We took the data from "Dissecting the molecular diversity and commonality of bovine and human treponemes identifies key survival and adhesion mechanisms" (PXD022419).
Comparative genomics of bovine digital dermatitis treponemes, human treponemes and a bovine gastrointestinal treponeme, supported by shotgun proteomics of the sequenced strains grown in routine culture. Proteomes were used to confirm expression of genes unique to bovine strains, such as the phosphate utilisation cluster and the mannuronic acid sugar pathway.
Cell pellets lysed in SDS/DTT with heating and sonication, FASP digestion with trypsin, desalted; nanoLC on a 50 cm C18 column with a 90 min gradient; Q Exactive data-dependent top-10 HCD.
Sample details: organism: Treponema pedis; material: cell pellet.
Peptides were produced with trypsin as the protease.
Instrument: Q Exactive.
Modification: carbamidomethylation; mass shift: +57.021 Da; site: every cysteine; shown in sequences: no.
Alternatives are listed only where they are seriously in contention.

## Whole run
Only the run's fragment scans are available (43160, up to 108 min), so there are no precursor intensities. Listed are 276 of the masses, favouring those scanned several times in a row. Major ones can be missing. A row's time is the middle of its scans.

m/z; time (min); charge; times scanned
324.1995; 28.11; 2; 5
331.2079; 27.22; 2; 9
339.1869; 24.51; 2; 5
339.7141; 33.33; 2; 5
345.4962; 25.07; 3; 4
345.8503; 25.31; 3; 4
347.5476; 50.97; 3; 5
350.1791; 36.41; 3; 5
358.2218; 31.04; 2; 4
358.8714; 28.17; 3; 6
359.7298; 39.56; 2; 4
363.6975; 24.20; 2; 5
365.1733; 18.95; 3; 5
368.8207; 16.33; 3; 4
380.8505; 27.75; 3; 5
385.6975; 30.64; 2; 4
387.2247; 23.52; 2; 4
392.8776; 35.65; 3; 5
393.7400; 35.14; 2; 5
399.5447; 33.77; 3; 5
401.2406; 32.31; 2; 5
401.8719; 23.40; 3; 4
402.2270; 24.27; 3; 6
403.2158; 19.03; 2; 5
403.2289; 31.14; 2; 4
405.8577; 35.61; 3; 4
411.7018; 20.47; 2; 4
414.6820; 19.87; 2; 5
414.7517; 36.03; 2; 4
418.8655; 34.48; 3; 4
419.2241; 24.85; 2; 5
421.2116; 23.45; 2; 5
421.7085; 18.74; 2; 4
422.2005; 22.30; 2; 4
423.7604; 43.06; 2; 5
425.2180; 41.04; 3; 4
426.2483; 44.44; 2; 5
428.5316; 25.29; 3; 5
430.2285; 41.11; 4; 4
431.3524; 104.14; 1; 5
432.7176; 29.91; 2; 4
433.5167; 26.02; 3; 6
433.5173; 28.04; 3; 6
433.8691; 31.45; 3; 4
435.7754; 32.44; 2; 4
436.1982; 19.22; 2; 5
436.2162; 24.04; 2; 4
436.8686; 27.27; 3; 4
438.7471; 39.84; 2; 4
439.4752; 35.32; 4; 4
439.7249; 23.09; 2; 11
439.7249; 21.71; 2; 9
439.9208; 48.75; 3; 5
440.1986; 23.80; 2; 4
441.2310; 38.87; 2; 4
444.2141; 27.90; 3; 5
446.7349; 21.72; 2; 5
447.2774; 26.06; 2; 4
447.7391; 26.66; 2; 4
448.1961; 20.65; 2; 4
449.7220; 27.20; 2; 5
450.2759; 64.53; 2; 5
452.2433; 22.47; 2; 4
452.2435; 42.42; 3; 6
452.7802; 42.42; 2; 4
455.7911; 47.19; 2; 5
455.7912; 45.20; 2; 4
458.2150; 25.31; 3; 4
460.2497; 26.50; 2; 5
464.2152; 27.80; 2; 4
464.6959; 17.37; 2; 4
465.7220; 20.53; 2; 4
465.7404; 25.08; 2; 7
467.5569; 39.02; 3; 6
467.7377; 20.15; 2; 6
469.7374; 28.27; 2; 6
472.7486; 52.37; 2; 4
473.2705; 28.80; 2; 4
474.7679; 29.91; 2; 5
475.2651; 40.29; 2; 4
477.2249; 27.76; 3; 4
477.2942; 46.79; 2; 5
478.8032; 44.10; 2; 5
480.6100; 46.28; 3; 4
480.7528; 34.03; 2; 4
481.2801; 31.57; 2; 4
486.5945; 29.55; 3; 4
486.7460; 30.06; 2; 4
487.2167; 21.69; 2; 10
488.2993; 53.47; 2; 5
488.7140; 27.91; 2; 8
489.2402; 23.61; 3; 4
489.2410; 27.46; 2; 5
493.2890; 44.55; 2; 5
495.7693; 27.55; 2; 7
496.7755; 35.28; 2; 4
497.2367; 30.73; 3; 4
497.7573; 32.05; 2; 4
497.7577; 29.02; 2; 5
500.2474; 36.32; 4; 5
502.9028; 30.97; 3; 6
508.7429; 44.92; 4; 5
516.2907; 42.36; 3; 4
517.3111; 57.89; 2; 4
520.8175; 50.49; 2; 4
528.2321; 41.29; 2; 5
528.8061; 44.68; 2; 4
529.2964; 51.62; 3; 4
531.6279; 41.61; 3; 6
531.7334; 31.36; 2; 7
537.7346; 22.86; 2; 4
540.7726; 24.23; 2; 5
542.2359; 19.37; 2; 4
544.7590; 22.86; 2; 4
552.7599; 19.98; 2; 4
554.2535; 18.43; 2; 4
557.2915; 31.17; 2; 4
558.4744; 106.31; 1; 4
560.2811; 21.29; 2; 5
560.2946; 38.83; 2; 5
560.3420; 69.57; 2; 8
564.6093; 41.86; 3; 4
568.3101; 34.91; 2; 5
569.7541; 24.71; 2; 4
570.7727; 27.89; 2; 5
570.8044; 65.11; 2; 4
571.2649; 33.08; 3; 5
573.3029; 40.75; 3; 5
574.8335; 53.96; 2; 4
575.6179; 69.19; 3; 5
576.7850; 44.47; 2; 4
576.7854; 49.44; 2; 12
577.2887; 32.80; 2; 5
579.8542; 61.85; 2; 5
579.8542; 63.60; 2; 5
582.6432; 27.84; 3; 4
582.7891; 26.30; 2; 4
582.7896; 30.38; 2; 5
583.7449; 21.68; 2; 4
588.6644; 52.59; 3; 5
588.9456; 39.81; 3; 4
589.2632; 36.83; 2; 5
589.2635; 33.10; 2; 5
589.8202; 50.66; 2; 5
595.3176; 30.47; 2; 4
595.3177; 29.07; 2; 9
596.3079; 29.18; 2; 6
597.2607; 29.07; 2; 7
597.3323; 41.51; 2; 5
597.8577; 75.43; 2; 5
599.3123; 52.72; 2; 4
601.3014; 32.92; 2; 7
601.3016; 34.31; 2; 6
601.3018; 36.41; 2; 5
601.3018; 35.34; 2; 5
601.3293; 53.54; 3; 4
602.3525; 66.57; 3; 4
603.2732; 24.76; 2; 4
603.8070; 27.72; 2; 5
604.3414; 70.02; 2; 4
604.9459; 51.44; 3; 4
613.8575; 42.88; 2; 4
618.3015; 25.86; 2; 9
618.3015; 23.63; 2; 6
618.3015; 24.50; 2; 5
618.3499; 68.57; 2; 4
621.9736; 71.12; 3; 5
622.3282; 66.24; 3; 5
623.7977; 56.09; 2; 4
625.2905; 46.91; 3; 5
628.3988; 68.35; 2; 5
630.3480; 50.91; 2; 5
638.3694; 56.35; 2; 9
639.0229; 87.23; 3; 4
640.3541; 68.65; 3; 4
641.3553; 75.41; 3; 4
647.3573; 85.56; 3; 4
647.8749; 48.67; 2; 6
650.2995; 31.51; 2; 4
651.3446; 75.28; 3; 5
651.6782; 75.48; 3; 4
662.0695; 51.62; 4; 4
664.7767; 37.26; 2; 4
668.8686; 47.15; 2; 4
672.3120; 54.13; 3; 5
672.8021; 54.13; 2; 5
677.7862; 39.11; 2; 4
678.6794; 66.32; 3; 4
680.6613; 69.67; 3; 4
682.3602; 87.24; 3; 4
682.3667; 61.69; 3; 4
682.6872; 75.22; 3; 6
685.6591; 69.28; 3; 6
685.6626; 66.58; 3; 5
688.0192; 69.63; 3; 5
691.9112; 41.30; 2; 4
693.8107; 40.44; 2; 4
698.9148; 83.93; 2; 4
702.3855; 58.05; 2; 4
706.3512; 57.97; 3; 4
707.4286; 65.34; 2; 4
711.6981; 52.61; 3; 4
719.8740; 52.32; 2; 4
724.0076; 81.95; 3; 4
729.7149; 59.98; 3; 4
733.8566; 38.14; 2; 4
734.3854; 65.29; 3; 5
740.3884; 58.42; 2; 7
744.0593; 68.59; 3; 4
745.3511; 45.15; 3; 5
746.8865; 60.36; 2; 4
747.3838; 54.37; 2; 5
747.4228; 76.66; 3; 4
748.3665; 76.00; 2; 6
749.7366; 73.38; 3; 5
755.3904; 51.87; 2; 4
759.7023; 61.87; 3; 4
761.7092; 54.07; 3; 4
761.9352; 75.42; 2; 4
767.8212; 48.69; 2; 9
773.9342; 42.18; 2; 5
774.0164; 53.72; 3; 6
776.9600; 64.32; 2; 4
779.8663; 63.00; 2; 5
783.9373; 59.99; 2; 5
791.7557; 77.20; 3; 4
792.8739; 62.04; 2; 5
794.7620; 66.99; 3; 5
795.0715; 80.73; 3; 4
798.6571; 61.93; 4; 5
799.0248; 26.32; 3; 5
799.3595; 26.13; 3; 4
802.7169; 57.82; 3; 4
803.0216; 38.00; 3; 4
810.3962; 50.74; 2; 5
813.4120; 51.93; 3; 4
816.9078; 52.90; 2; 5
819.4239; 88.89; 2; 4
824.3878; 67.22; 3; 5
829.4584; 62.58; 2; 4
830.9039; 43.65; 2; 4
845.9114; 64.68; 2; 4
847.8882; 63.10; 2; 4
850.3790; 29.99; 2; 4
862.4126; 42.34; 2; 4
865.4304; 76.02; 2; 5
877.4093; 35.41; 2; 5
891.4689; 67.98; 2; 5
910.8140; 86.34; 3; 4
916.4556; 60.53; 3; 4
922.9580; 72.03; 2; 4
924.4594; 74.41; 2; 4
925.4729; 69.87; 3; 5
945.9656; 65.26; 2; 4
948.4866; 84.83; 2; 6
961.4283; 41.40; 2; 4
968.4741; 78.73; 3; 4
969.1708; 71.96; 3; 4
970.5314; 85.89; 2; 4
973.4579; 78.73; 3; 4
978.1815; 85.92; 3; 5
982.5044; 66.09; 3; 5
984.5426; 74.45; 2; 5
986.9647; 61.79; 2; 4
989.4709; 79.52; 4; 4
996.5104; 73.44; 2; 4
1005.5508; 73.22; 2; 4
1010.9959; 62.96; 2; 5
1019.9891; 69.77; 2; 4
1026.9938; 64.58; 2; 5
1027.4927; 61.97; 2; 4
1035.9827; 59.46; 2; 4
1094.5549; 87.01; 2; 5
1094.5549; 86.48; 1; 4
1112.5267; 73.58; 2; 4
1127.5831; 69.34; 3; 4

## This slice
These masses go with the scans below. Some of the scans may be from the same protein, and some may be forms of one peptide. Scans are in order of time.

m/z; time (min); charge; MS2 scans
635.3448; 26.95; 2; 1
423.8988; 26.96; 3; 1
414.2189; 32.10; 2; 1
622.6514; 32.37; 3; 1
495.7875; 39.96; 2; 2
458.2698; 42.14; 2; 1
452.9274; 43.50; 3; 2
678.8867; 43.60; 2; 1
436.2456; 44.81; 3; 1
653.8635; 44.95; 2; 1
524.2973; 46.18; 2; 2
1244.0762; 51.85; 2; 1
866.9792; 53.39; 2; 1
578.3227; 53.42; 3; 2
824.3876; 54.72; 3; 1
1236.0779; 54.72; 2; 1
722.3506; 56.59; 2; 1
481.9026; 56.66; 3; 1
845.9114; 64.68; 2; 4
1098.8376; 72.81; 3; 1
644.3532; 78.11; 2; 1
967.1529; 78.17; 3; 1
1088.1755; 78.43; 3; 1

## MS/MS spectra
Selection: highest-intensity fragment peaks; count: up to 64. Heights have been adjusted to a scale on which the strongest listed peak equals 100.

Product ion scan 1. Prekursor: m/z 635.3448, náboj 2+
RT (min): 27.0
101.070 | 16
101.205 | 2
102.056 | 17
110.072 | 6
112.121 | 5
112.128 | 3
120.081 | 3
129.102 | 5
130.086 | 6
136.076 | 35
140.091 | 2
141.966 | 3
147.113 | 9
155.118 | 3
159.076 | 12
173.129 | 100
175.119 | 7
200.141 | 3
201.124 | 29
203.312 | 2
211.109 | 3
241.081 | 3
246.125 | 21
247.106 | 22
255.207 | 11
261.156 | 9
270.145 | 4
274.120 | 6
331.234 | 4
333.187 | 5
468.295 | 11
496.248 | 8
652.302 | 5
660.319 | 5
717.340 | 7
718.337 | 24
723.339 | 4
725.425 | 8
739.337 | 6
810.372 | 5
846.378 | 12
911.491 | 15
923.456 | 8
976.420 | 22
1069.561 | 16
Proposed peptide: TVSAGEGTVHALK
Confidence: confident, 99%
Protein: Glycine reductase complex proprotein (TPE_0063, S6A2E9, Treponema pedis)
Ion assignments: [(147.113, "y1"), (331.234, "y3"), (468.295, "y4"), (725.425, "y7"), (911.491, "y9"), (1069.561, "y11"), (201.124, "b2"), (129.102, "y1-18"), (130.086, "y1-17"), (270.145, "b3-18"), (173.129, "a2"), (159.076, "int(SA)"), (102.056, "E immonium"), (110.072, "H immonium")]

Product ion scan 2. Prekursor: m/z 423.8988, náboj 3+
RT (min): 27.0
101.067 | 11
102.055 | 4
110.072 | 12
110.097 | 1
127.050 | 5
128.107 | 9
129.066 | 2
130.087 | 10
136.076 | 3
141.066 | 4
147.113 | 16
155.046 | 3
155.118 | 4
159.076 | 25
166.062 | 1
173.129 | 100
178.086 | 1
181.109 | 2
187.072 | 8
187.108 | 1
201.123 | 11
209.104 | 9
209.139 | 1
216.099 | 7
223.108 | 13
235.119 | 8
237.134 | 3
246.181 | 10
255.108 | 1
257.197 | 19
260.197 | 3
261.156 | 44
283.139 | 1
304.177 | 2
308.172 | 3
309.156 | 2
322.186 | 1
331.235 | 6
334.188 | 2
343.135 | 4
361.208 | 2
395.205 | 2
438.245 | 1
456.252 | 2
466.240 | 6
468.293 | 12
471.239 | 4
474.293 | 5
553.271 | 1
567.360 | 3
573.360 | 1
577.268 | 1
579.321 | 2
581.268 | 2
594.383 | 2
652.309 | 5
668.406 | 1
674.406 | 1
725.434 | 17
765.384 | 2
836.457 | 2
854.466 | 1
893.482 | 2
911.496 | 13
Same neutral mass as scan 1, in a different charge state and at about the same time. Shared peaks include that scan's b2, y1, y3, y4, y7 and y9.
Proposed peptide: TVSAGEGTVHALK
Confidence: confident, 99%
Protein: Glycine reductase complex proprotein (TPE_0063, S6A2E9, Treponema pedis)
Ion assignments: [(147.113, "y1"), (260.197, "y2"), (331.235, "y3"), (468.293, "y4"), (567.360, "y5"), (668.406, "y6"), (725.434, "y7"), (854.466, "y8"), (911.496, "y9"), (456.252, "y9^2+"), (201.123, "b2"), (130.087, "y1-17"), (836.457, "y8-18"), (893.482, "y9-18"), (173.129, "a2"), (129.066, "int(AG)"), (141.066, "int(SA-18)"), (159.076, "int(SA)"), (181.109, "int(HA-28)"), (187.072, "int(GE)"), (187.108, "int(VS)"), (209.104, "int(HA)"), (209.139, "int(VH-28)"), (216.099, "int(SAG)"), (237.134, "int(VH)"), (308.172, "int(VHA)"), (322.186, "int(HAL)"), (395.205, "int(GTVH)"), (102.055, "E immonium"), (110.072, "H immonium")]
Looks chimeric with: GNTVLDVK, 2+, precursor 423.24. Ions: y2 246.181, y3 361.208, y4 474.293, y5 573.360, y6 674.406

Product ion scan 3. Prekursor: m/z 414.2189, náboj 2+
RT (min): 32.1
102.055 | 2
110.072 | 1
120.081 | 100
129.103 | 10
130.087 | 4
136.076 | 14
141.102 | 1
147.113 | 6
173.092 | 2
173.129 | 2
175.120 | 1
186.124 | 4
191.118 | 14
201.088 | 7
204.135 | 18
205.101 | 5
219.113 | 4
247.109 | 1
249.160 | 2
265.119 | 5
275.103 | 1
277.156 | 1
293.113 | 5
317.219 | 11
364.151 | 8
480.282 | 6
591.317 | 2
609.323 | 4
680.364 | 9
Proposed peptide: FAEYLGK
Confidence: confident, 99%
Protein: Glycine reductase complex proprotein (TPE_0063, S6A2E9, Treponema pedis)
Ion assignments: [(147.113, "y1"), (204.135, "y2"), (317.219, "y3"), (480.282, "y4"), (609.323, "y5"), (680.364, "y6"), (219.113, "b2"), (129.103, "y1-18"), (130.087, "y1-17"), (186.124, "y2-18"), (591.317, "y5-18"), (191.118, "a2"), (173.092, "int(AE-28)"), (201.088, "int(AE)"), (249.160, "int(YL-28)"), (265.119, "int(EY-28)"), (275.103, "int(EY-18)"), (277.156, "int(YL)"), (293.113, "int(EY)"), (364.151, "int(AEY)"), (102.055, "E immonium"), (120.081, "F immonium"), (136.076, "Y immonium")]

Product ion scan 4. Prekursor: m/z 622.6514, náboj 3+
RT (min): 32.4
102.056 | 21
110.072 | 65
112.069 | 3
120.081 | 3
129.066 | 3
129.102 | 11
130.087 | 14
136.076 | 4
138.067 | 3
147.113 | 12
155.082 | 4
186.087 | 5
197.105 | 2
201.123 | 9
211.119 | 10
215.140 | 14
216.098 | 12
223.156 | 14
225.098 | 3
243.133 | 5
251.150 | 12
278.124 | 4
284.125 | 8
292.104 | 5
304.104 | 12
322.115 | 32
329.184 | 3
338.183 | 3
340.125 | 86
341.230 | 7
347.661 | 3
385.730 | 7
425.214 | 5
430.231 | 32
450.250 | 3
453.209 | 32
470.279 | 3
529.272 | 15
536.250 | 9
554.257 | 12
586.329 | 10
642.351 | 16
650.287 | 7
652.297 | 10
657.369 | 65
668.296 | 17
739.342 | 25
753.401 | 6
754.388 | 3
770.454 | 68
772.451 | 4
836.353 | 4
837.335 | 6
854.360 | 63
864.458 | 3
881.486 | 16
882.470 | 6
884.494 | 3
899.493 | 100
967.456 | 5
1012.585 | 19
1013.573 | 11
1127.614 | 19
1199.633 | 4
Proposed peptide: DSHITNADIEIARPGEK
Confidence: confident, 99%
Protein: Glycine reductase complex proprotein (TPE_0063, S6A2E9, Treponema pedis)
Ion assignments: [(147.113, "y1"), (430.231, "y4"), (586.329, "y5"), (657.369, "y6"), (329.184, "y6^2+"), (770.454, "y7"), (385.730, "y7^2+"), (899.493, "y8"), (450.250, "y8^2+"), (1012.585, "y9"), (1127.614, "y10"), (340.125, "b3"), (453.209, "b4"), (554.257, "b5"), (668.296, "b6"), (739.342, "b7"), (854.360, "b8"), (967.456, "b9"), (129.102, "y1-18"), (130.087, "y1-17"), (881.486, "y8-18"), (882.470, "y8-17"), (322.115, "b3-18"), (536.250, "b5-18"), (650.287, "b6-18"), (836.353, "b8-18"), (837.335, "b8-17"), (425.214, "a4"), (155.082, "int(PG)"), (186.087, "int(NA)"), (197.105, "int(SH-28)"), (215.140, "int(IT)"), (216.098, "int(TN)"), (223.156, "int(HI-28)"), (225.098, "int(SH)"), (243.133, "int(IE)"), (251.150, "int(HI)"), (284.125, "int(PGE)"), (338.183, "int(SHI)"), (341.230, "int(IAR)"), (102.056, "E immonium"), (110.072, "H immonium")]

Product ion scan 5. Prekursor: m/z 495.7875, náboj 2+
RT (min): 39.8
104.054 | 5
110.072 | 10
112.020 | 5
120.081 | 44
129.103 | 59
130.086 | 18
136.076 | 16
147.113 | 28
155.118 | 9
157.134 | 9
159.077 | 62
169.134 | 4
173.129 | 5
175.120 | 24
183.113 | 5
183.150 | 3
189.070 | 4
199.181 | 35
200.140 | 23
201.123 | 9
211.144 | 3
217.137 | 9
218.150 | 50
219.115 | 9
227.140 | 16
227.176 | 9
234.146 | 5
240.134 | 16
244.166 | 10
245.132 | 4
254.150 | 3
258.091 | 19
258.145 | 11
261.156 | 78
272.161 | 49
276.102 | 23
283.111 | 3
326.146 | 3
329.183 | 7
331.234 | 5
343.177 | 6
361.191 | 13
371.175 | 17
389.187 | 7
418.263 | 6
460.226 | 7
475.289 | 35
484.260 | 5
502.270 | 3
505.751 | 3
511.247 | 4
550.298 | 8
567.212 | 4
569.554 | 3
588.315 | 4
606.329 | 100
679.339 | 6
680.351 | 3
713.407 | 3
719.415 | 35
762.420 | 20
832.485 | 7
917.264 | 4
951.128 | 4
Proposed peptide: SALIMGSIAK
Confidence: confident, 99%
Protein: Glycine reductase complex proprotein (TPE_0063, S6A2E9, Treponema pedis)
Ion assignments: [(147.113, "y1"), (218.150, "y2"), (331.234, "y3"), (418.263, "y4"), (475.289, "y5"), (606.329, "y6"), (719.415, "y7"), (159.077, "b2"), (272.161, "b3"), (129.103, "y1-18"), (130.086, "y1-17"), (200.140, "y2-18"), (201.123, "y2-17"), (588.315, "y6-18"), (254.150, "b3-18"), (244.166, "a3"), (189.070, "int(MG)"), (199.181, "int(LI-28)"), (217.137, "int(IM-28)"), (227.176, "int(LI)"), (240.134, "int(GSI-18)"), (245.132, "int(IM)"), (258.091, "int(MGS-18)"), (258.145, "int(GSI)"), (276.102, "int(MGS)"), (329.183, "int(GSIA)"), (389.187, "int(IMGS)"), (104.054, "M immonium")]

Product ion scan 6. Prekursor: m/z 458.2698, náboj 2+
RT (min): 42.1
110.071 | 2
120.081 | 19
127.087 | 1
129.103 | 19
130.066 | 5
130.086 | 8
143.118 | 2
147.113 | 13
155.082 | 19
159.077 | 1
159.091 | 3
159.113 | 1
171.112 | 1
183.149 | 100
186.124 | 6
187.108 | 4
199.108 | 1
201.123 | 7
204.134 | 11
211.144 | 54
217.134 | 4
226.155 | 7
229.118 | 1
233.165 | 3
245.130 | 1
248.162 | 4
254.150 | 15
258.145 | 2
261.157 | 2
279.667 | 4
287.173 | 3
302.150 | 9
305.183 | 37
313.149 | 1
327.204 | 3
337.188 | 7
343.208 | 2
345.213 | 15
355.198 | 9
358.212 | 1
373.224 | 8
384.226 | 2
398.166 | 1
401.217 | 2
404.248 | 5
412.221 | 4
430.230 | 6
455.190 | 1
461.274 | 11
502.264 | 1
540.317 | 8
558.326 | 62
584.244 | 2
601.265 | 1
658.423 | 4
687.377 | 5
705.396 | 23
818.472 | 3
Proposed peptide: PLFPGVTGK
Confidence: confident, 99%
Protein: Glycine reductase complex proprotein (TPE_0063, S6A2E9, Treponema pedis)
Ion assignments: [(147.113, "y1"), (204.134, "y2"), (305.183, "y3"), (404.248, "y4"), (461.274, "y5"), (558.326, "y6"), (279.667, "y6^2+"), (705.396, "y7"), (818.472, "y8"), (211.144, "b2"), (358.212, "b3"), (129.103, "y1-18"), (130.086, "y1-17"), (186.124, "y2-18"), (187.108, "y2-17"), (287.173, "y3-18"), (540.317, "y6-18"), (687.377, "y7-18"), (183.149, "a2"), (127.087, "int(PG-28)"), (155.082, "int(PG)"), (159.077, "int(TG)"), (201.123, "int(VT)"), (217.134, "int(FP-28)"), (245.130, "int(FP)"), (254.150, "int(PGV)"), (258.145, "int(GVT)"), (302.150, "int(FPG)"), (355.198, "int(PGVT)"), (401.217, "int(FPGV)"), (412.221, "int(PGVTG)"), (120.081, "F immonium")]

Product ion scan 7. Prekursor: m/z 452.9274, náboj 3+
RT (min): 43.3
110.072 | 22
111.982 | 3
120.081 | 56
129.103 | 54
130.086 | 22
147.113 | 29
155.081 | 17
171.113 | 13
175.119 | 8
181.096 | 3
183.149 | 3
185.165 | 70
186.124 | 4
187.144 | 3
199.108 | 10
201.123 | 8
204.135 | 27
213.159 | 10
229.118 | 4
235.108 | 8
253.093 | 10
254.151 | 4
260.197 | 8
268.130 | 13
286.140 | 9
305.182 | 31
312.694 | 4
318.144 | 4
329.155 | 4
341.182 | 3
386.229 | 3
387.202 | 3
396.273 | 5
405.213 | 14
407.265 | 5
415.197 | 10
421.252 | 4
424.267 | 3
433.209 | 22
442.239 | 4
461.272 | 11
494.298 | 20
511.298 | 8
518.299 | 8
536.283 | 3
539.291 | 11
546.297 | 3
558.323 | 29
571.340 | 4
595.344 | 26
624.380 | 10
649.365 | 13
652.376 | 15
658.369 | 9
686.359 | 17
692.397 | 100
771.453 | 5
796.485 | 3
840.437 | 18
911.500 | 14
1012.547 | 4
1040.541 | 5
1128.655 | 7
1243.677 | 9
Against scan 6, the neutral mass is about 441.24 Da heavier. Recurring here: that scan's y1, y2, y3, y5 and y6. Shifted by that mass: scan 6's b2 to 652.376 (b6 here).
Proposed peptide: IDGRPLFPGVTGK
Confidence: confident, 99%
Protein: Glycine reductase complex proprotein (TPE_0063, S6A2E9, Treponema pedis)
Ion assignments: [(147.113, "y1"), (204.135, "y2"), (305.182, "y3"), (461.272, "y5"), (558.323, "y6"), (1128.655, "y11"), (1243.677, "y12"), (229.118, "b2"), (286.140, "b3"), (442.239, "b4"), (539.291, "b5"), (652.376, "b6"), (129.103, "y1-18"), (130.086, "y1-17"), (186.124, "y2-18"), (268.130, "b3-18"), (201.123, "a2"), (511.298, "a5"), (624.380, "a6"), (254.151, "int(PGV)"), (329.155, "int(DGR)"), (424.267, "int(GRPL)"), (120.081, "F immonium")]
Looks chimeric with: IVPTSFLK, 2+, precursor 452.78. Ions: b2 213.159, y2 260.197, y3 407.265, y4 494.298, y5 595.344, y6 692.397

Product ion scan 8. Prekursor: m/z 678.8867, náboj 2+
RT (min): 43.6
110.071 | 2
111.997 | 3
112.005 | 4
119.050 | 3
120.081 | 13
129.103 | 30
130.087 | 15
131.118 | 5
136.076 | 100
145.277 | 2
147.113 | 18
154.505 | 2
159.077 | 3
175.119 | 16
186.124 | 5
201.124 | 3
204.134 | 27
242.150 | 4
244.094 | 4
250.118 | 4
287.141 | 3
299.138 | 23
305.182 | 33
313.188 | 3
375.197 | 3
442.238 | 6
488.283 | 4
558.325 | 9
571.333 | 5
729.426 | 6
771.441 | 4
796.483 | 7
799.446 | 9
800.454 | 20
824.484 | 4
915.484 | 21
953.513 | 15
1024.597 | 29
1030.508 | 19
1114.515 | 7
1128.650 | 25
Same neutral mass as scan 7, in a different charge state and at about the same time. Shared peaks include scan 7's b4, y1, y2, y3, y6 and y11.
Proposed peptide: IDGRPLFPGVTGK
Confidence: confident, 99%
Protein: Glycine reductase complex proprotein (TPE_0063, S6A2E9, Treponema pedis)
Ion assignments: [(147.113, "y1"), (204.134, "y2"), (305.182, "y3"), (558.325, "y6"), (1128.650, "y11"), (442.238, "b4"), (799.446, "b7"), (953.513, "b9"), (129.103, "y1-18"), (130.087, "y1-17"), (186.124, "y2-18"), (201.124, "a2"), (120.081, "F immonium")]

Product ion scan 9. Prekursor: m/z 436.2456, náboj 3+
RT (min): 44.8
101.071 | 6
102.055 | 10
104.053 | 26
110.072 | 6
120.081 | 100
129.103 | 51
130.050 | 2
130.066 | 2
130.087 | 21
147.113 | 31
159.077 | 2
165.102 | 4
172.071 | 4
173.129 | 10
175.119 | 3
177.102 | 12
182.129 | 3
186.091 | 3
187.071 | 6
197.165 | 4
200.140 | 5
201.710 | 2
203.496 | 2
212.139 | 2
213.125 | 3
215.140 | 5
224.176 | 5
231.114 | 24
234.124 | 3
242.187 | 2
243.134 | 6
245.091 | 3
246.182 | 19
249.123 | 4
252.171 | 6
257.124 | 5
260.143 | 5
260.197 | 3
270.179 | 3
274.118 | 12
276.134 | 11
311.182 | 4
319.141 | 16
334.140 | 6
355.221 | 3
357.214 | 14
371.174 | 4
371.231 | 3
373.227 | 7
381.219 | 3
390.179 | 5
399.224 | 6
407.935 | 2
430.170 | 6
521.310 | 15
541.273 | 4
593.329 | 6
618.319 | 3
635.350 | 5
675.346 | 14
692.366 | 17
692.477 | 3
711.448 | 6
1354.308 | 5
Proposed peptide: MKLEIGNFQVK
Confidence: confident, 99%
Protein: Glycine reductase complex proprotein (TPE_0063, S6A2E9, Treponema pedis)
Ion assignments: [(147.113, "y1"), (246.182, "y2"), (521.310, "y4"), (635.350, "y5"), (692.366, "y6"), (260.143, "b2"), (373.227, "b3"), (129.103, "y1-18"), (130.087, "y1-17"), (357.214, "y3-17"), (618.319, "y5-17"), (675.346, "y6-17"), (172.071, "int(GN)"), (215.140, "int(LE-28)"), (242.187, "int(KL)"), (243.134, "int(LE)"), (276.134, "int(FQ)"), (319.141, "int(GNF)"), (371.231, "int(KLE)"), (390.179, "int(NFQ)"), (101.071, "Q immonium"), (102.055, "E immonium"), (104.053, "M immonium"), (120.081, "F immonium")]

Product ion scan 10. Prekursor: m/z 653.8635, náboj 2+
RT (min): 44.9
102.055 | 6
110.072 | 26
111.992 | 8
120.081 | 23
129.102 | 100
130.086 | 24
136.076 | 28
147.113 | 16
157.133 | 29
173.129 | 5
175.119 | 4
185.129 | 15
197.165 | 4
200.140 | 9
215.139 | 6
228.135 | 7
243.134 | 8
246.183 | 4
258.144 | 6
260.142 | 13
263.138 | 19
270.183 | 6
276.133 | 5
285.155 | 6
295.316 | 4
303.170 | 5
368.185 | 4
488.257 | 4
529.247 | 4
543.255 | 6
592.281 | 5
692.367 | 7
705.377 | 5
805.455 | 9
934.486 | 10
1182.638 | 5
Same neutral mass as scan 9, in a different charge state and at about the same time. Shared peaks include that scan's b2, y1, y2 and y6.
Proposed peptide: MKLEIGNFQVK
Confidence: confident, 99%
Protein: Glycine reductase complex proprotein (TPE_0063, S6A2E9, Treponema pedis)
Ion assignments: [(147.113, "y1"), (246.183, "y2"), (692.367, "y6"), (805.455, "y7"), (934.486, "y8"), (260.142, "b2"), (129.102, "y1-18"), (130.086, "y1-17"), (285.155, "int(IGN)"), (102.055, "E immonium"), (120.081, "F immonium")]

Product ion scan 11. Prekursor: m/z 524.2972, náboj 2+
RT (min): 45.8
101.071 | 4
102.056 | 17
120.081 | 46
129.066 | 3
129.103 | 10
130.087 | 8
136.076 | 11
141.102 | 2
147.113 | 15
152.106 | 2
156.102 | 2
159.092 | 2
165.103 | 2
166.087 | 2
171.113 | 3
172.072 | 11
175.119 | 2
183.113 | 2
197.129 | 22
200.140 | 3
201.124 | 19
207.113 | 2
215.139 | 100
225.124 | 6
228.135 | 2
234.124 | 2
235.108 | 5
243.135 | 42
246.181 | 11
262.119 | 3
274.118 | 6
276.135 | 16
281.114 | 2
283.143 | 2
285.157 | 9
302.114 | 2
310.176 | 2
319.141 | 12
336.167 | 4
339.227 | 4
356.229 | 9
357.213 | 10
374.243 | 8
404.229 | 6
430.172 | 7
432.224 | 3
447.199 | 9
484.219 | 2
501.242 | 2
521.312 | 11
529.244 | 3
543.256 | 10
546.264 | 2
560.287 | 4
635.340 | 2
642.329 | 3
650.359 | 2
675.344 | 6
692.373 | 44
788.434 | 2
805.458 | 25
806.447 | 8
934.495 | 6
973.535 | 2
Compared with scan 10, the neutral mass is about 259.13 Da lighter. The peaks in common include scan 10's y1, y2, y6, y7 and y8.
Proposed peptide: LEIGNFQVK
Confidence: confident, 99%
Protein: Glycine reductase complex proprotein (TPE_0063, S6A2E9, Treponema pedis)
Ion assignments: [(147.113, "y1"), (246.181, "y2"), (374.243, "y3"), (521.312, "y4"), (692.373, "y6"), (805.458, "y7"), (934.495, "y8"), (243.135, "b2"), (129.103, "y1-18"), (130.087, "y1-17"), (356.229, "y3-18"), (357.213, "y3-17"), (675.344, "y6-17"), (788.434, "y7-17"), (225.124, "b2-18"), (215.139, "a2"), (171.113, "int(IG)"), (172.072, "int(GN)"), (200.140, "int(QV-28)"), (228.135, "int(QV)"), (234.124, "int(NF-28)"), (262.119, "int(NF)"), (276.135, "int(FQ)"), (285.157, "int(IGN)"), (319.141, "int(GNF)"), (432.224, "int(IGNF)"), (447.199, "int(GNFQ)"), (101.071, "Q immonium"), (102.056, "E immonium"), (120.081, "F immonium")]

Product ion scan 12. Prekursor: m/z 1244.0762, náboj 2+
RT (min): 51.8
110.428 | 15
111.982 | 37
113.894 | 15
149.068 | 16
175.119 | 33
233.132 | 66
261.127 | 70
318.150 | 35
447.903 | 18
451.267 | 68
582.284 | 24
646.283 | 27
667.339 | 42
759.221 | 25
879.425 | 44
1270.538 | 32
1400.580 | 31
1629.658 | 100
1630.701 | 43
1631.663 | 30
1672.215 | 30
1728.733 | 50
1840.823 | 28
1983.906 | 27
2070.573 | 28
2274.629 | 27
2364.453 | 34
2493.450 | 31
Proposed peptide: M[+15.9949]IGAEGAIVTEEGYGNPDTDYIR
Confidence: fairly confident, 90%
Protein: Glycine reductase complex proprotein (TPE_0063, S6A2E9, Treponema pedis)
Ion assignments: [(175.119, "y1"), (451.267, "y3"), (667.339, "y5"), (879.425, "y7"), (261.127, "b2"), (318.150, "b3"), (646.283, "b7"), (233.132, "a2")]

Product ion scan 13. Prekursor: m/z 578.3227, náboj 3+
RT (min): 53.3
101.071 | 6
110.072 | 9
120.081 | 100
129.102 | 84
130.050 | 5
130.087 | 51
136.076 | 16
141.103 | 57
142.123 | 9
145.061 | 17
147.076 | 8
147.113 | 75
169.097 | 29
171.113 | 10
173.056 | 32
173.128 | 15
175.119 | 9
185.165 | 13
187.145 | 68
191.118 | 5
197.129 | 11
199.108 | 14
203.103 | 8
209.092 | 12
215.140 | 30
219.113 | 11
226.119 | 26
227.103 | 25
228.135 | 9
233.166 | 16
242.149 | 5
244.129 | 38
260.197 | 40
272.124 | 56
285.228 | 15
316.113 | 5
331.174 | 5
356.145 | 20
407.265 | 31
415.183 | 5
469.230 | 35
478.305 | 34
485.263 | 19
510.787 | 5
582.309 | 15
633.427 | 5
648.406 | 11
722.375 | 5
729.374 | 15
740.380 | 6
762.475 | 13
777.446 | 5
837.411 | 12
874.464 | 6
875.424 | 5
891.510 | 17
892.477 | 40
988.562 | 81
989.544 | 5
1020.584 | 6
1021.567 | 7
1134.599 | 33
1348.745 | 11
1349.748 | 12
Proposed peptide: DGVLTINKDEAVAFIK
Confidence: confident, 99%
Protein: Glycine reductase complex proprotein (TPE_0063, S6A2E9, Treponema pedis)
Ion assignments: [(147.113, "y1"), (260.197, "y2"), (407.265, "y3"), (478.305, "y4"), (648.406, "y6"), (777.446, "y7"), (892.477, "y8"), (1020.584, "y9"), (510.787, "y9^2+"), (1134.599, "y10"), (1348.745, "y12"), (173.056, "b2"), (272.124, "b3"), (129.102, "y1-18"), (130.087, "y1-17"), (874.464, "y8-18"), (145.061, "a2"), (244.129, "a3"), (171.113, "int(AV)"), (187.145, "int(LT-28)"), (191.118, "int(AF-28)"), (197.129, "int(LT-18)"), (215.140, "int(LT)"), (219.113, "int(AF)"), (228.135, "int(IN)"), (242.149, "int(AVA)"), (316.113, "int(DEA)"), (415.183, "int(DEAV)"), (120.081, "F immonium"), (1349.748, "y12 M+1")]

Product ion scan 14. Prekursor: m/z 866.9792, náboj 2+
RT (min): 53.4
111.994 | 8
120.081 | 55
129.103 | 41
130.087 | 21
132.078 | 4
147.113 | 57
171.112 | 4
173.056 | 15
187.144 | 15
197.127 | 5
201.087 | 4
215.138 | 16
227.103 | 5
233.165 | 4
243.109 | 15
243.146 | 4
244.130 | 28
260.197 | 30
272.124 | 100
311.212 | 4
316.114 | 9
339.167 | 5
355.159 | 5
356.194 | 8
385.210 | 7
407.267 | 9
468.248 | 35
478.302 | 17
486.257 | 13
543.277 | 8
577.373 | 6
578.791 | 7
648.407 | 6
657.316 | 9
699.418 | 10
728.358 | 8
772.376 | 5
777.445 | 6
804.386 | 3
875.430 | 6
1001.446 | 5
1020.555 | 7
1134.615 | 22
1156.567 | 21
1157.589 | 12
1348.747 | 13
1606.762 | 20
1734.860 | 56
The same neutral mass as scan 13, at another charge and at about the same time. Recurring here: that scan's y1, y2, y3, y4, y6, y7, y10 and y12.
Proposed peptide: DGVLTINKDEAVAFIK
Confidence: confident, 99%
Protein: Glycine reductase complex proprotein (TPE_0063, S6A2E9, Treponema pedis)
Ion assignments: [(147.113, "y1"), (260.197, "y2"), (407.267, "y3"), (478.302, "y4"), (577.373, "y5"), (648.407, "y6"), (777.445, "y7"), (1134.615, "y10"), (1348.747, "y12"), (173.056, "b2"), (272.124, "b3"), (385.210, "b4"), (486.257, "b5"), (543.277, "b10^2+"), (578.791, "b11^2+"), (129.103, "y1-18"), (130.087, "y1-17"), (468.248, "b5-18"), (244.130, "a3"), (171.112, "int(AV)"), (187.144, "int(LT-28)"), (197.127, "int(LT-18)"), (201.087, "int(EA)"), (215.138, "int(LT)"), (243.146, "int(NK)"), (316.114, "int(DEA)"), (120.081, "F immonium")]

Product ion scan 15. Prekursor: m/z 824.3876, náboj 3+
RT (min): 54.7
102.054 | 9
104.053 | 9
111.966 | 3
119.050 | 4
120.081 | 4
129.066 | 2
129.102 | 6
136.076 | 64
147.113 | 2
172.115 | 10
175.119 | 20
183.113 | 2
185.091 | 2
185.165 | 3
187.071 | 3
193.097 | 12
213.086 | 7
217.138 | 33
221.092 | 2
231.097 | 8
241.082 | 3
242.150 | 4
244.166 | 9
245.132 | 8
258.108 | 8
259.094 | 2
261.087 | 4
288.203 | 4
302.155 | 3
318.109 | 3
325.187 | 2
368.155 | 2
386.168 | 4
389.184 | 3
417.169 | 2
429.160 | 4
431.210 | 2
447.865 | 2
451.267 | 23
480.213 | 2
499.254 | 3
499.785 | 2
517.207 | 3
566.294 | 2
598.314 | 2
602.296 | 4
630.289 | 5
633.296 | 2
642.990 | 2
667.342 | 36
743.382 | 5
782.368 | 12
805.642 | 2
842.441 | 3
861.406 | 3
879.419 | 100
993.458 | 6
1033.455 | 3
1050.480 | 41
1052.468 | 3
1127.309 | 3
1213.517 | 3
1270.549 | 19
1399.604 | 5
Against scan 12, the neutral mass is about 16.00 Da lighter. Shared peaks include that scan's y1, y3, y5 and y7. Moved by the same mass: scan 12's b2 to 245.132, b3 to 302.155, b7 to 630.289.
Proposed peptide: MIGAEGAIVTEEGYGNPDTDYIR
Confidence: confident, 99%
Protein: Glycine reductase complex proprotein (TPE_0063, S6A2E9, Treponema pedis)
Ion assignments: [(175.119, "y1"), (288.203, "y2"), (451.267, "y3"), (566.294, "y4"), (667.342, "y5"), (782.368, "y6"), (879.419, "y7"), (993.458, "y8"), (1050.480, "y9"), (1270.549, "y11"), (1399.604, "y12"), (245.132, "b2"), (302.155, "b3"), (630.289, "b7"), (743.382, "b8"), (842.441, "b9"), (861.406, "y7-18"), (431.210, "y7-18^2+"), (1033.455, "y9-17"), (217.138, "a2"), (602.296, "a7"), (129.066, "int(GA)"), (185.091, "int(PD-28)"), (187.071, "int(EG)"), (193.097, "int(GY-28)"), (213.086, "int(PD)"), (221.092, "int(GY)"), (231.097, "int(TE)"), (241.082, "int(EE-18)"), (242.150, "int(IGA)"), (258.108, "int(GAE)"), (259.094, "int(EE)"), (429.160, "int(PDTD)"), (102.054, "E immonium"), (104.053, "M immonium"), (136.076, "Y immonium")]

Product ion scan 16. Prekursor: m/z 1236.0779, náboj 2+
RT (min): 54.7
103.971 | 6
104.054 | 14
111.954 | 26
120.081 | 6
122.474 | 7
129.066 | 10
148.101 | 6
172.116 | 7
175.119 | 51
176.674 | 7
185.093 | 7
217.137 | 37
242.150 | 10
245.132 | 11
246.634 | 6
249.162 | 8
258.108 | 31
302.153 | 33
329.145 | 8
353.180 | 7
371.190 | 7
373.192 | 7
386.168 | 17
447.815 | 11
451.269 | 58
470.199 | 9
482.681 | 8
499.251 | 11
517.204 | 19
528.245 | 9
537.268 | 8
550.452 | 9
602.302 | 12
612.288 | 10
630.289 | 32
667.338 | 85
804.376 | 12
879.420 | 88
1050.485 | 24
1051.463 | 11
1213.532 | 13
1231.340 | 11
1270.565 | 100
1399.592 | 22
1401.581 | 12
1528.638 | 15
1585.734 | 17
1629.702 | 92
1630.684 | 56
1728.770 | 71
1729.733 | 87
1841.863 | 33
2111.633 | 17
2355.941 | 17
The same neutral mass as scan 15, in a different charge state and at about the same time. Shared peaks include scan 15's b7, y1, y3, y5, y7, y9, y11 and y12.
Proposed peptide: MIGAEGAIVTEEGYGNPDTDYIR
Confidence: confident, 99%
Protein: Glycine reductase complex proprotein (TPE_0063, S6A2E9, Treponema pedis)
Ion assignments: [(175.119, "y1"), (451.269, "y3"), (667.338, "y5"), (879.420, "y7"), (1050.485, "y9"), (1213.532, "y10"), (1270.565, "y11"), (1399.592, "y12"), (1528.638, "y13"), (1629.702, "y14"), (1728.770, "y15"), (1841.863, "y16"), (245.132, "b2"), (302.153, "b3"), (373.192, "b4"), (630.289, "b7"), (612.288, "b7-18"), (217.137, "a2"), (129.066, "int(GA)"), (242.150, "int(IGA)"), (258.108, "int(GAE)"), (329.145, "int(AEGA)"), (371.190, "int(IGAE)"), (104.054, "M immonium")]

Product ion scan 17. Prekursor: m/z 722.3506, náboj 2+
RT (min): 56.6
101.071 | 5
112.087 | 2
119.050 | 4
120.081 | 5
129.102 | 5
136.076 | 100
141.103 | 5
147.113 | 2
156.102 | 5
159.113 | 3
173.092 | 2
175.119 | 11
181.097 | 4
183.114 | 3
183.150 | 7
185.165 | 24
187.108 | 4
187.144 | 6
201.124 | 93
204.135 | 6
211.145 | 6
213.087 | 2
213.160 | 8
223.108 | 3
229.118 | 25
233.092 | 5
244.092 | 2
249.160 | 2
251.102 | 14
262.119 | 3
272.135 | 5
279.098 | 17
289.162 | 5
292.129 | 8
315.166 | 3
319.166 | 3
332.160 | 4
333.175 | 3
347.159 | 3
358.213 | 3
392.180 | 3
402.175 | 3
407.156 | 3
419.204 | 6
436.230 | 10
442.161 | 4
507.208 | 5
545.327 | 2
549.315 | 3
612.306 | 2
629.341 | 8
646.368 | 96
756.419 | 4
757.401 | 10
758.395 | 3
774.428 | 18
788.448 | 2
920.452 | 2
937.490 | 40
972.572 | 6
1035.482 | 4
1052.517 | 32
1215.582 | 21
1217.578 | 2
Proposed peptide: DIYDYQPIFNR
Confidence: confident, 99%
Protein: Glycine reductase complex proprotein (TPE_0063, S6A2E9, Treponema pedis)
Ion assignments: [(175.119, "y1"), (289.162, "y2"), (436.230, "y3"), (549.315, "y4"), (646.368, "y5"), (774.428, "y6"), (937.490, "y7"), (1052.517, "y8"), (1215.582, "y9"), (229.118, "b2"), (392.180, "b3"), (507.208, "b4"), (272.135, "y2-17"), (419.204, "y3-17"), (629.341, "y5-17"), (757.401, "y6-17"), (1035.482, "y8-17"), (201.124, "a2"), (183.150, "int(PI-28)"), (211.145, "int(PI)"), (251.102, "int(YD-28)"), (262.119, "int(FN)"), (279.098, "int(YD)"), (292.129, "int(YQ)"), (358.213, "int(PIF)"), (407.156, "int(DYQ)"), (442.161, "int(YDY)"), (101.071, "Q immonium"), (112.087, "R-17 immonium"), (120.081, "F immonium"), (136.076, "Y immonium")]

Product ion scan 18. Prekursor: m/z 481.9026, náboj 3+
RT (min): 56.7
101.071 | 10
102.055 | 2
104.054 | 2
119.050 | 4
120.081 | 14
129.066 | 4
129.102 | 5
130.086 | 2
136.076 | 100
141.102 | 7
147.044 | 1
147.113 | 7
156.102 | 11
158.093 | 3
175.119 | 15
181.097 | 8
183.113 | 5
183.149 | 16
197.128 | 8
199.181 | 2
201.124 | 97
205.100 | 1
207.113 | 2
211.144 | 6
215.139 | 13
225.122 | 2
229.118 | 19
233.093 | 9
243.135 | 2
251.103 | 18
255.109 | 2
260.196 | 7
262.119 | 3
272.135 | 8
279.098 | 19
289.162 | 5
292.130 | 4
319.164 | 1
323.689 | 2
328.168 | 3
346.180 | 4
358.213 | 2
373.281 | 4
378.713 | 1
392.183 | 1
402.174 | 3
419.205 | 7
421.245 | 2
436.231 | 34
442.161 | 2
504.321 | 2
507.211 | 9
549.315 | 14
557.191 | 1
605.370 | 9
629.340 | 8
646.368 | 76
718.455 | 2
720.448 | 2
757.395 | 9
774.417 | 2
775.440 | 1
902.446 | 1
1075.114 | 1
The same neutral mass as scan 17, at another charge and at about the same time. The peaks in common include scan 17's b2, b3, b4, y1, y2, y3, y4 and y5.
Proposed peptide: DIYDYQPIFNR
Confidence: confident, 99%
Protein: Glycine reductase complex proprotein (TPE_0063, S6A2E9, Treponema pedis)
Ion assignments: [(175.119, "y1"), (289.162, "y2"), (436.231, "y3"), (549.315, "y4"), (646.368, "y5"), (323.689, "y5^2+"), (229.118, "b2"), (392.183, "b3"), (507.211, "b4"), (158.093, "y1-17"), (272.135, "y2-17"), (419.205, "y3-17"), (629.340, "y5-17"), (757.395, "y6-17"), (201.124, "a2"), (183.149, "int(PI-28)"), (211.144, "int(PI)"), (251.103, "int(YD-28)"), (262.119, "int(FN)"), (279.098, "int(YD)"), (292.130, "int(YQ)"), (358.213, "int(PIF)"), (442.161, "int(YDY)"), (101.071, "Q immonium"), (120.081, "F immonium"), (136.076, "Y immonium")]
Looks chimeric with: ELLTMILK, 2+, precursor 480.79. Ions: y1 147.113, b2 243.135, y2 260.196, y3 373.281, y4 504.321, y5 605.370, y6 718.455

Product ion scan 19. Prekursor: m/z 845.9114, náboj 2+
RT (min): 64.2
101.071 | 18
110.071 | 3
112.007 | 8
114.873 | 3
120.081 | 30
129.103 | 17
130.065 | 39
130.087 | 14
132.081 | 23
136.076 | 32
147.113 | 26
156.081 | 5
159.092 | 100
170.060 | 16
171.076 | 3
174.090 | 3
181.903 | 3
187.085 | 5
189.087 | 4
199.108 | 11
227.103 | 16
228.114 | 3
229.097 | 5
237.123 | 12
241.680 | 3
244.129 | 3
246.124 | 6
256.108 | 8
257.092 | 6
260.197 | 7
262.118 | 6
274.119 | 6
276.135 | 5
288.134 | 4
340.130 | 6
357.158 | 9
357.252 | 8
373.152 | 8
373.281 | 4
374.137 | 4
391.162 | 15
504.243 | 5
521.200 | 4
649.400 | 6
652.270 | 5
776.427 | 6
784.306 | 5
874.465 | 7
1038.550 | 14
Proposed peptide: WSTYDFQNFEIIK
Confidence: confident, 99%
Protein: Glycine reductase complex proprotein (TPE_0063, S6A2E9, Treponema pedis)
Ion assignments: [(147.113, "y1"), (260.197, "y2"), (373.281, "y3"), (274.119, "b2"), (129.103, "y1-18"), (130.087, "y1-17"), (874.465, "y7-17"), (256.108, "b2-18"), (357.158, "b3-18"), (246.124, "a2"), (171.076, "int(ST-18)"), (189.087, "int(ST)"), (262.118, "int(NF)"), (276.135, "int(FQ)"), (391.162, "int(DFQ)"), (504.243, "int(NFEI)"), (101.071, "Q immonium"), (120.081, "F immonium"), (136.076, "Y immonium"), (159.092, "W immonium")]

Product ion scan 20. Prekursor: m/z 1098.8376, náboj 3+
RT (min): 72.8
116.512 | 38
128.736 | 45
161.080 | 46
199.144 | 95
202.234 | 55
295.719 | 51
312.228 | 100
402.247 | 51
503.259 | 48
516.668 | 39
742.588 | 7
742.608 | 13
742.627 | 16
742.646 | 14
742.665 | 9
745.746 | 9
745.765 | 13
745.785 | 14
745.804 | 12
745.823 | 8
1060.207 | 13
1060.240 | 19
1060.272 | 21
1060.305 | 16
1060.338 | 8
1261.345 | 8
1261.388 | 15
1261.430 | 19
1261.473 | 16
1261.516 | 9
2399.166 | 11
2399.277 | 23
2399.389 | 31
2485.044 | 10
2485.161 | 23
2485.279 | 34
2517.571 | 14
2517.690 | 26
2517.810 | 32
Proposed peptide: VVLVM[+15.9949]QPQSQMEEM[+15.9949]GYNDLFYGWDLNR
Confidence: doubtful, 20%
Competing matches: VVLVMQPQSQM[+15.9949]EEM[+15.9949]GYNDLFYGWDLNR, doubtful, 20%; VVLVM[+15.9949]QPQSQM[+15.9949]EEMGYNDLFYGWDLNR, doubtful, 15%
Same sequence; the site is what is uncertain.
Protein: Glycine reductase complex proprotein (TPE_0063, S6A2E9, Treponema pedis), if the peptide is right
Ion assignments for the first candidate: [(402.247, "y3"), (199.144, "b2"), (312.228, "b3")]

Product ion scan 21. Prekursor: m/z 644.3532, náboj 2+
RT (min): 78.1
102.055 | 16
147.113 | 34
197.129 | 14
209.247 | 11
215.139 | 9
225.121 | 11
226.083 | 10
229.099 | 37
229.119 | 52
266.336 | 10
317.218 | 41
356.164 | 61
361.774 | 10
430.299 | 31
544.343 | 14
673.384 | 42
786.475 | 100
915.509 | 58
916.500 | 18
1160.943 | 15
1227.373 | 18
Proposed peptide: CIVELENLGIK
Confidence: confident, 99%
Protein: Glycine reductase complex proprotein (TPE_0063, S6A2E9, Treponema pedis)
Ion assignments: [(147.113, "y1"), (317.218, "y3"), (430.299, "y4"), (544.343, "y5"), (673.384, "y6"), (786.475, "y7"), (915.509, "y8"), (229.119, "int(VE)"), (102.055, "E immonium")]

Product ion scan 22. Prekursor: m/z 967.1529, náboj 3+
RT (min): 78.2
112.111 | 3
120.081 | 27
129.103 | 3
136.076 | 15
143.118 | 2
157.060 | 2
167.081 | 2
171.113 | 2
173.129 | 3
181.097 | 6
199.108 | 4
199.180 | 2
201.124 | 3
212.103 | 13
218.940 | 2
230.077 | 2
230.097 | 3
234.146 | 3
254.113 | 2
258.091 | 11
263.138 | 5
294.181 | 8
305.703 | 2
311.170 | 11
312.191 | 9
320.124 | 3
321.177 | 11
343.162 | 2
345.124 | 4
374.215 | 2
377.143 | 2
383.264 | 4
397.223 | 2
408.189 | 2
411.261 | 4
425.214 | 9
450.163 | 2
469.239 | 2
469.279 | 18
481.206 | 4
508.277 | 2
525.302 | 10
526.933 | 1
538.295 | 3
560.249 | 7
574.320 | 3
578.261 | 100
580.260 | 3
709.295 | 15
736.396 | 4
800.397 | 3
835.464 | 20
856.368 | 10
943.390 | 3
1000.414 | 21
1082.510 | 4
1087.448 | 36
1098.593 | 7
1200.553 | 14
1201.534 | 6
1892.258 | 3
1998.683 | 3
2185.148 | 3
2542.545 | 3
Proposed peptide: YVPTLVNPNVIFDGGIISGSFMPCSSK
Confidence: fairly confident, 90%
Protein: Glycine reductase complex proprotein (TPE_0063, S6A2E9, Treponema pedis)
Ion assignments: [(234.146, "y2"), (321.177, "y3"), (481.206, "y4"), (578.261, "y5"), (709.295, "y6"), (856.368, "y7"), (943.390, "y8"), (1000.414, "y9"), (1087.448, "y10"), (1200.553, "y11"), (263.138, "b2"), (574.320, "b5"), (129.103, "y1-18"), (560.249, "y5-18"), (143.118, "int(GI-28)"), (171.113, "int(GI)"), (173.129, "int(IS-28)"), (181.097, "int(PT-18)"), (199.108, "int(PT)"), (201.124, "int(IS)"), (212.103, "int(NP)"), (230.077, "int(DGG)"), (230.097, "int(PC-28)"), (258.091, "int(PC)"), (294.181, "int(PTL-18)"), (311.170, "int(VNP)"), (312.191, "int(PTL)"), (320.124, "int(FDG)"), (343.162, "int(DGGI)"), (345.124, "int(PCS)"), (377.143, "int(FDGG)"), (411.261, "int(VPTL)"), (425.214, "int(VNPN)"), (525.302, "int(PTLVN)"), (120.081, "F immonium"), (136.076, "Y immonium")]

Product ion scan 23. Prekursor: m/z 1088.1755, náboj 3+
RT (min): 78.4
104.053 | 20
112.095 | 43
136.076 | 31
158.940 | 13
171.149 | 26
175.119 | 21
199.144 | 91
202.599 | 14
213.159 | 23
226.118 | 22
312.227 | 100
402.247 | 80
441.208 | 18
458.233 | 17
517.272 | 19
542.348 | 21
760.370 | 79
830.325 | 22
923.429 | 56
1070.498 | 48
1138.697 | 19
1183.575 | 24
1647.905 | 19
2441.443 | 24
Proposed peptide: VVLVMQPQSQMEEMGYNDLFYGWDLNR
Confidence: fairly confident, 90%
Protein: Glycine reductase complex proprotein (TPE_0063, S6A2E9, Treponema pedis)
Ion assignments: [(175.119, "y1"), (402.247, "y3"), (517.272, "y4"), (760.370, "y6"), (923.429, "y7"), (1070.498, "y8"), (1183.575, "y9"), (199.144, "b2"), (312.227, "b3"), (542.348, "b5"), (171.149, "a2"), (213.159, "int(VL)"), (226.118, "int(QP)"), (441.208, "int(QPQS)"), (104.053, "M immonium"), (136.076, "Y immonium")]

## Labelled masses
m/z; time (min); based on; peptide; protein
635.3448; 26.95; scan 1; TVSAGEGTVHALK; Glycine reductase complex proprotein (S6A2E9)
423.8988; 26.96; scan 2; TVSAGEGTVHALK; Glycine reductase complex proprotein (S6A2E9)
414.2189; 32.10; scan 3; FAEYLGK; Glycine reductase complex proprotein (S6A2E9)
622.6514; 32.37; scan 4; DSHITNADIEIARPGEK; Glycine reductase complex proprotein (S6A2E9)
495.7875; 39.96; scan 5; SALIMGSIAK; Glycine reductase complex proprotein (S6A2E9)
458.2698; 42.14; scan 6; PLFPGVTGK; Glycine reductase complex proprotein (S6A2E9)
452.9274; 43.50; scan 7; IDGRPLFPGVTGK; Glycine reductase complex proprotein (S6A2E9)
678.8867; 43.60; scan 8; IDGRPLFPGVTGK; Glycine reductase complex proprotein (S6A2E9)
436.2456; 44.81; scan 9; MKLEIGNFQVK; Glycine reductase complex proprotein (S6A2E9)
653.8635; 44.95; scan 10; MKLEIGNFQVK; Glycine reductase complex proprotein (S6A2E9)
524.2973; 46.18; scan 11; LEIGNFQVK; Glycine reductase complex proprotein (S6A2E9)
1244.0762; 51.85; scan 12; M[+15.9949]IGAEGAIVTEEGYGNPDTDYIR; Glycine reductase complex proprotein (S6A2E9)
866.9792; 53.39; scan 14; DGVLTINKDEAVAFIK; Glycine reductase complex proprotein (S6A2E9)
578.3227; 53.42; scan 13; DGVLTINKDEAVAFIK; Glycine reductase complex proprotein (S6A2E9)
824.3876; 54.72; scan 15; MIGAEGAIVTEEGYGNPDTDYIR; Glycine reductase complex proprotein (S6A2E9)
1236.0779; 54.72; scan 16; MIGAEGAIVTEEGYGNPDTDYIR; Glycine reductase complex proprotein (S6A2E9)
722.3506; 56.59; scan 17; DIYDYQPIFNR; Glycine reductase complex proprotein (S6A2E9)
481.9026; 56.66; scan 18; DIYDYQPIFNR; Glycine reductase complex proprotein (S6A2E9)
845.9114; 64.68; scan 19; WSTYDFQNFEIIK; Glycine reductase complex proprotein (S6A2E9)
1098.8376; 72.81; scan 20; VVLVM[+15.9949]QPQSQMEEM[+15.9949]GYNDLFYGWDLNR (only a guess); Glycine reductase complex proprotein (S6A2E9), if the peptide is right
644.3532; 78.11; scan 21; CIVELENLGIK; Glycine reductase complex proprotein (S6A2E9)
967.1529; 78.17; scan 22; YVPTLVNPNVIFDGGIISGSFMPCSSK; Glycine reductase complex proprotein (S6A2E9)
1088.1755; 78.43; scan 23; VVLVMQPQSQMEEMGYNDLFYGWDLNR; Glycine reductase complex proprotein (S6A2E9)

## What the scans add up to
- Scans 1, 2, 3, 4, 5, 6, 7, 8, 9, 10, 11, 12, 13, 14, 15, 16, 17, 18, 19, 21, 22 and 23: 15 peptides of Glycine reductase complex proprotein (TPE_0063, S6A2E9, Treponema pedis). These scans cover residues 1-11, 23-38, 40-56, 72-97, 163-169, 180-190, 200-266 and 296-339 of its 441 residues. Scan 20 may belong here too.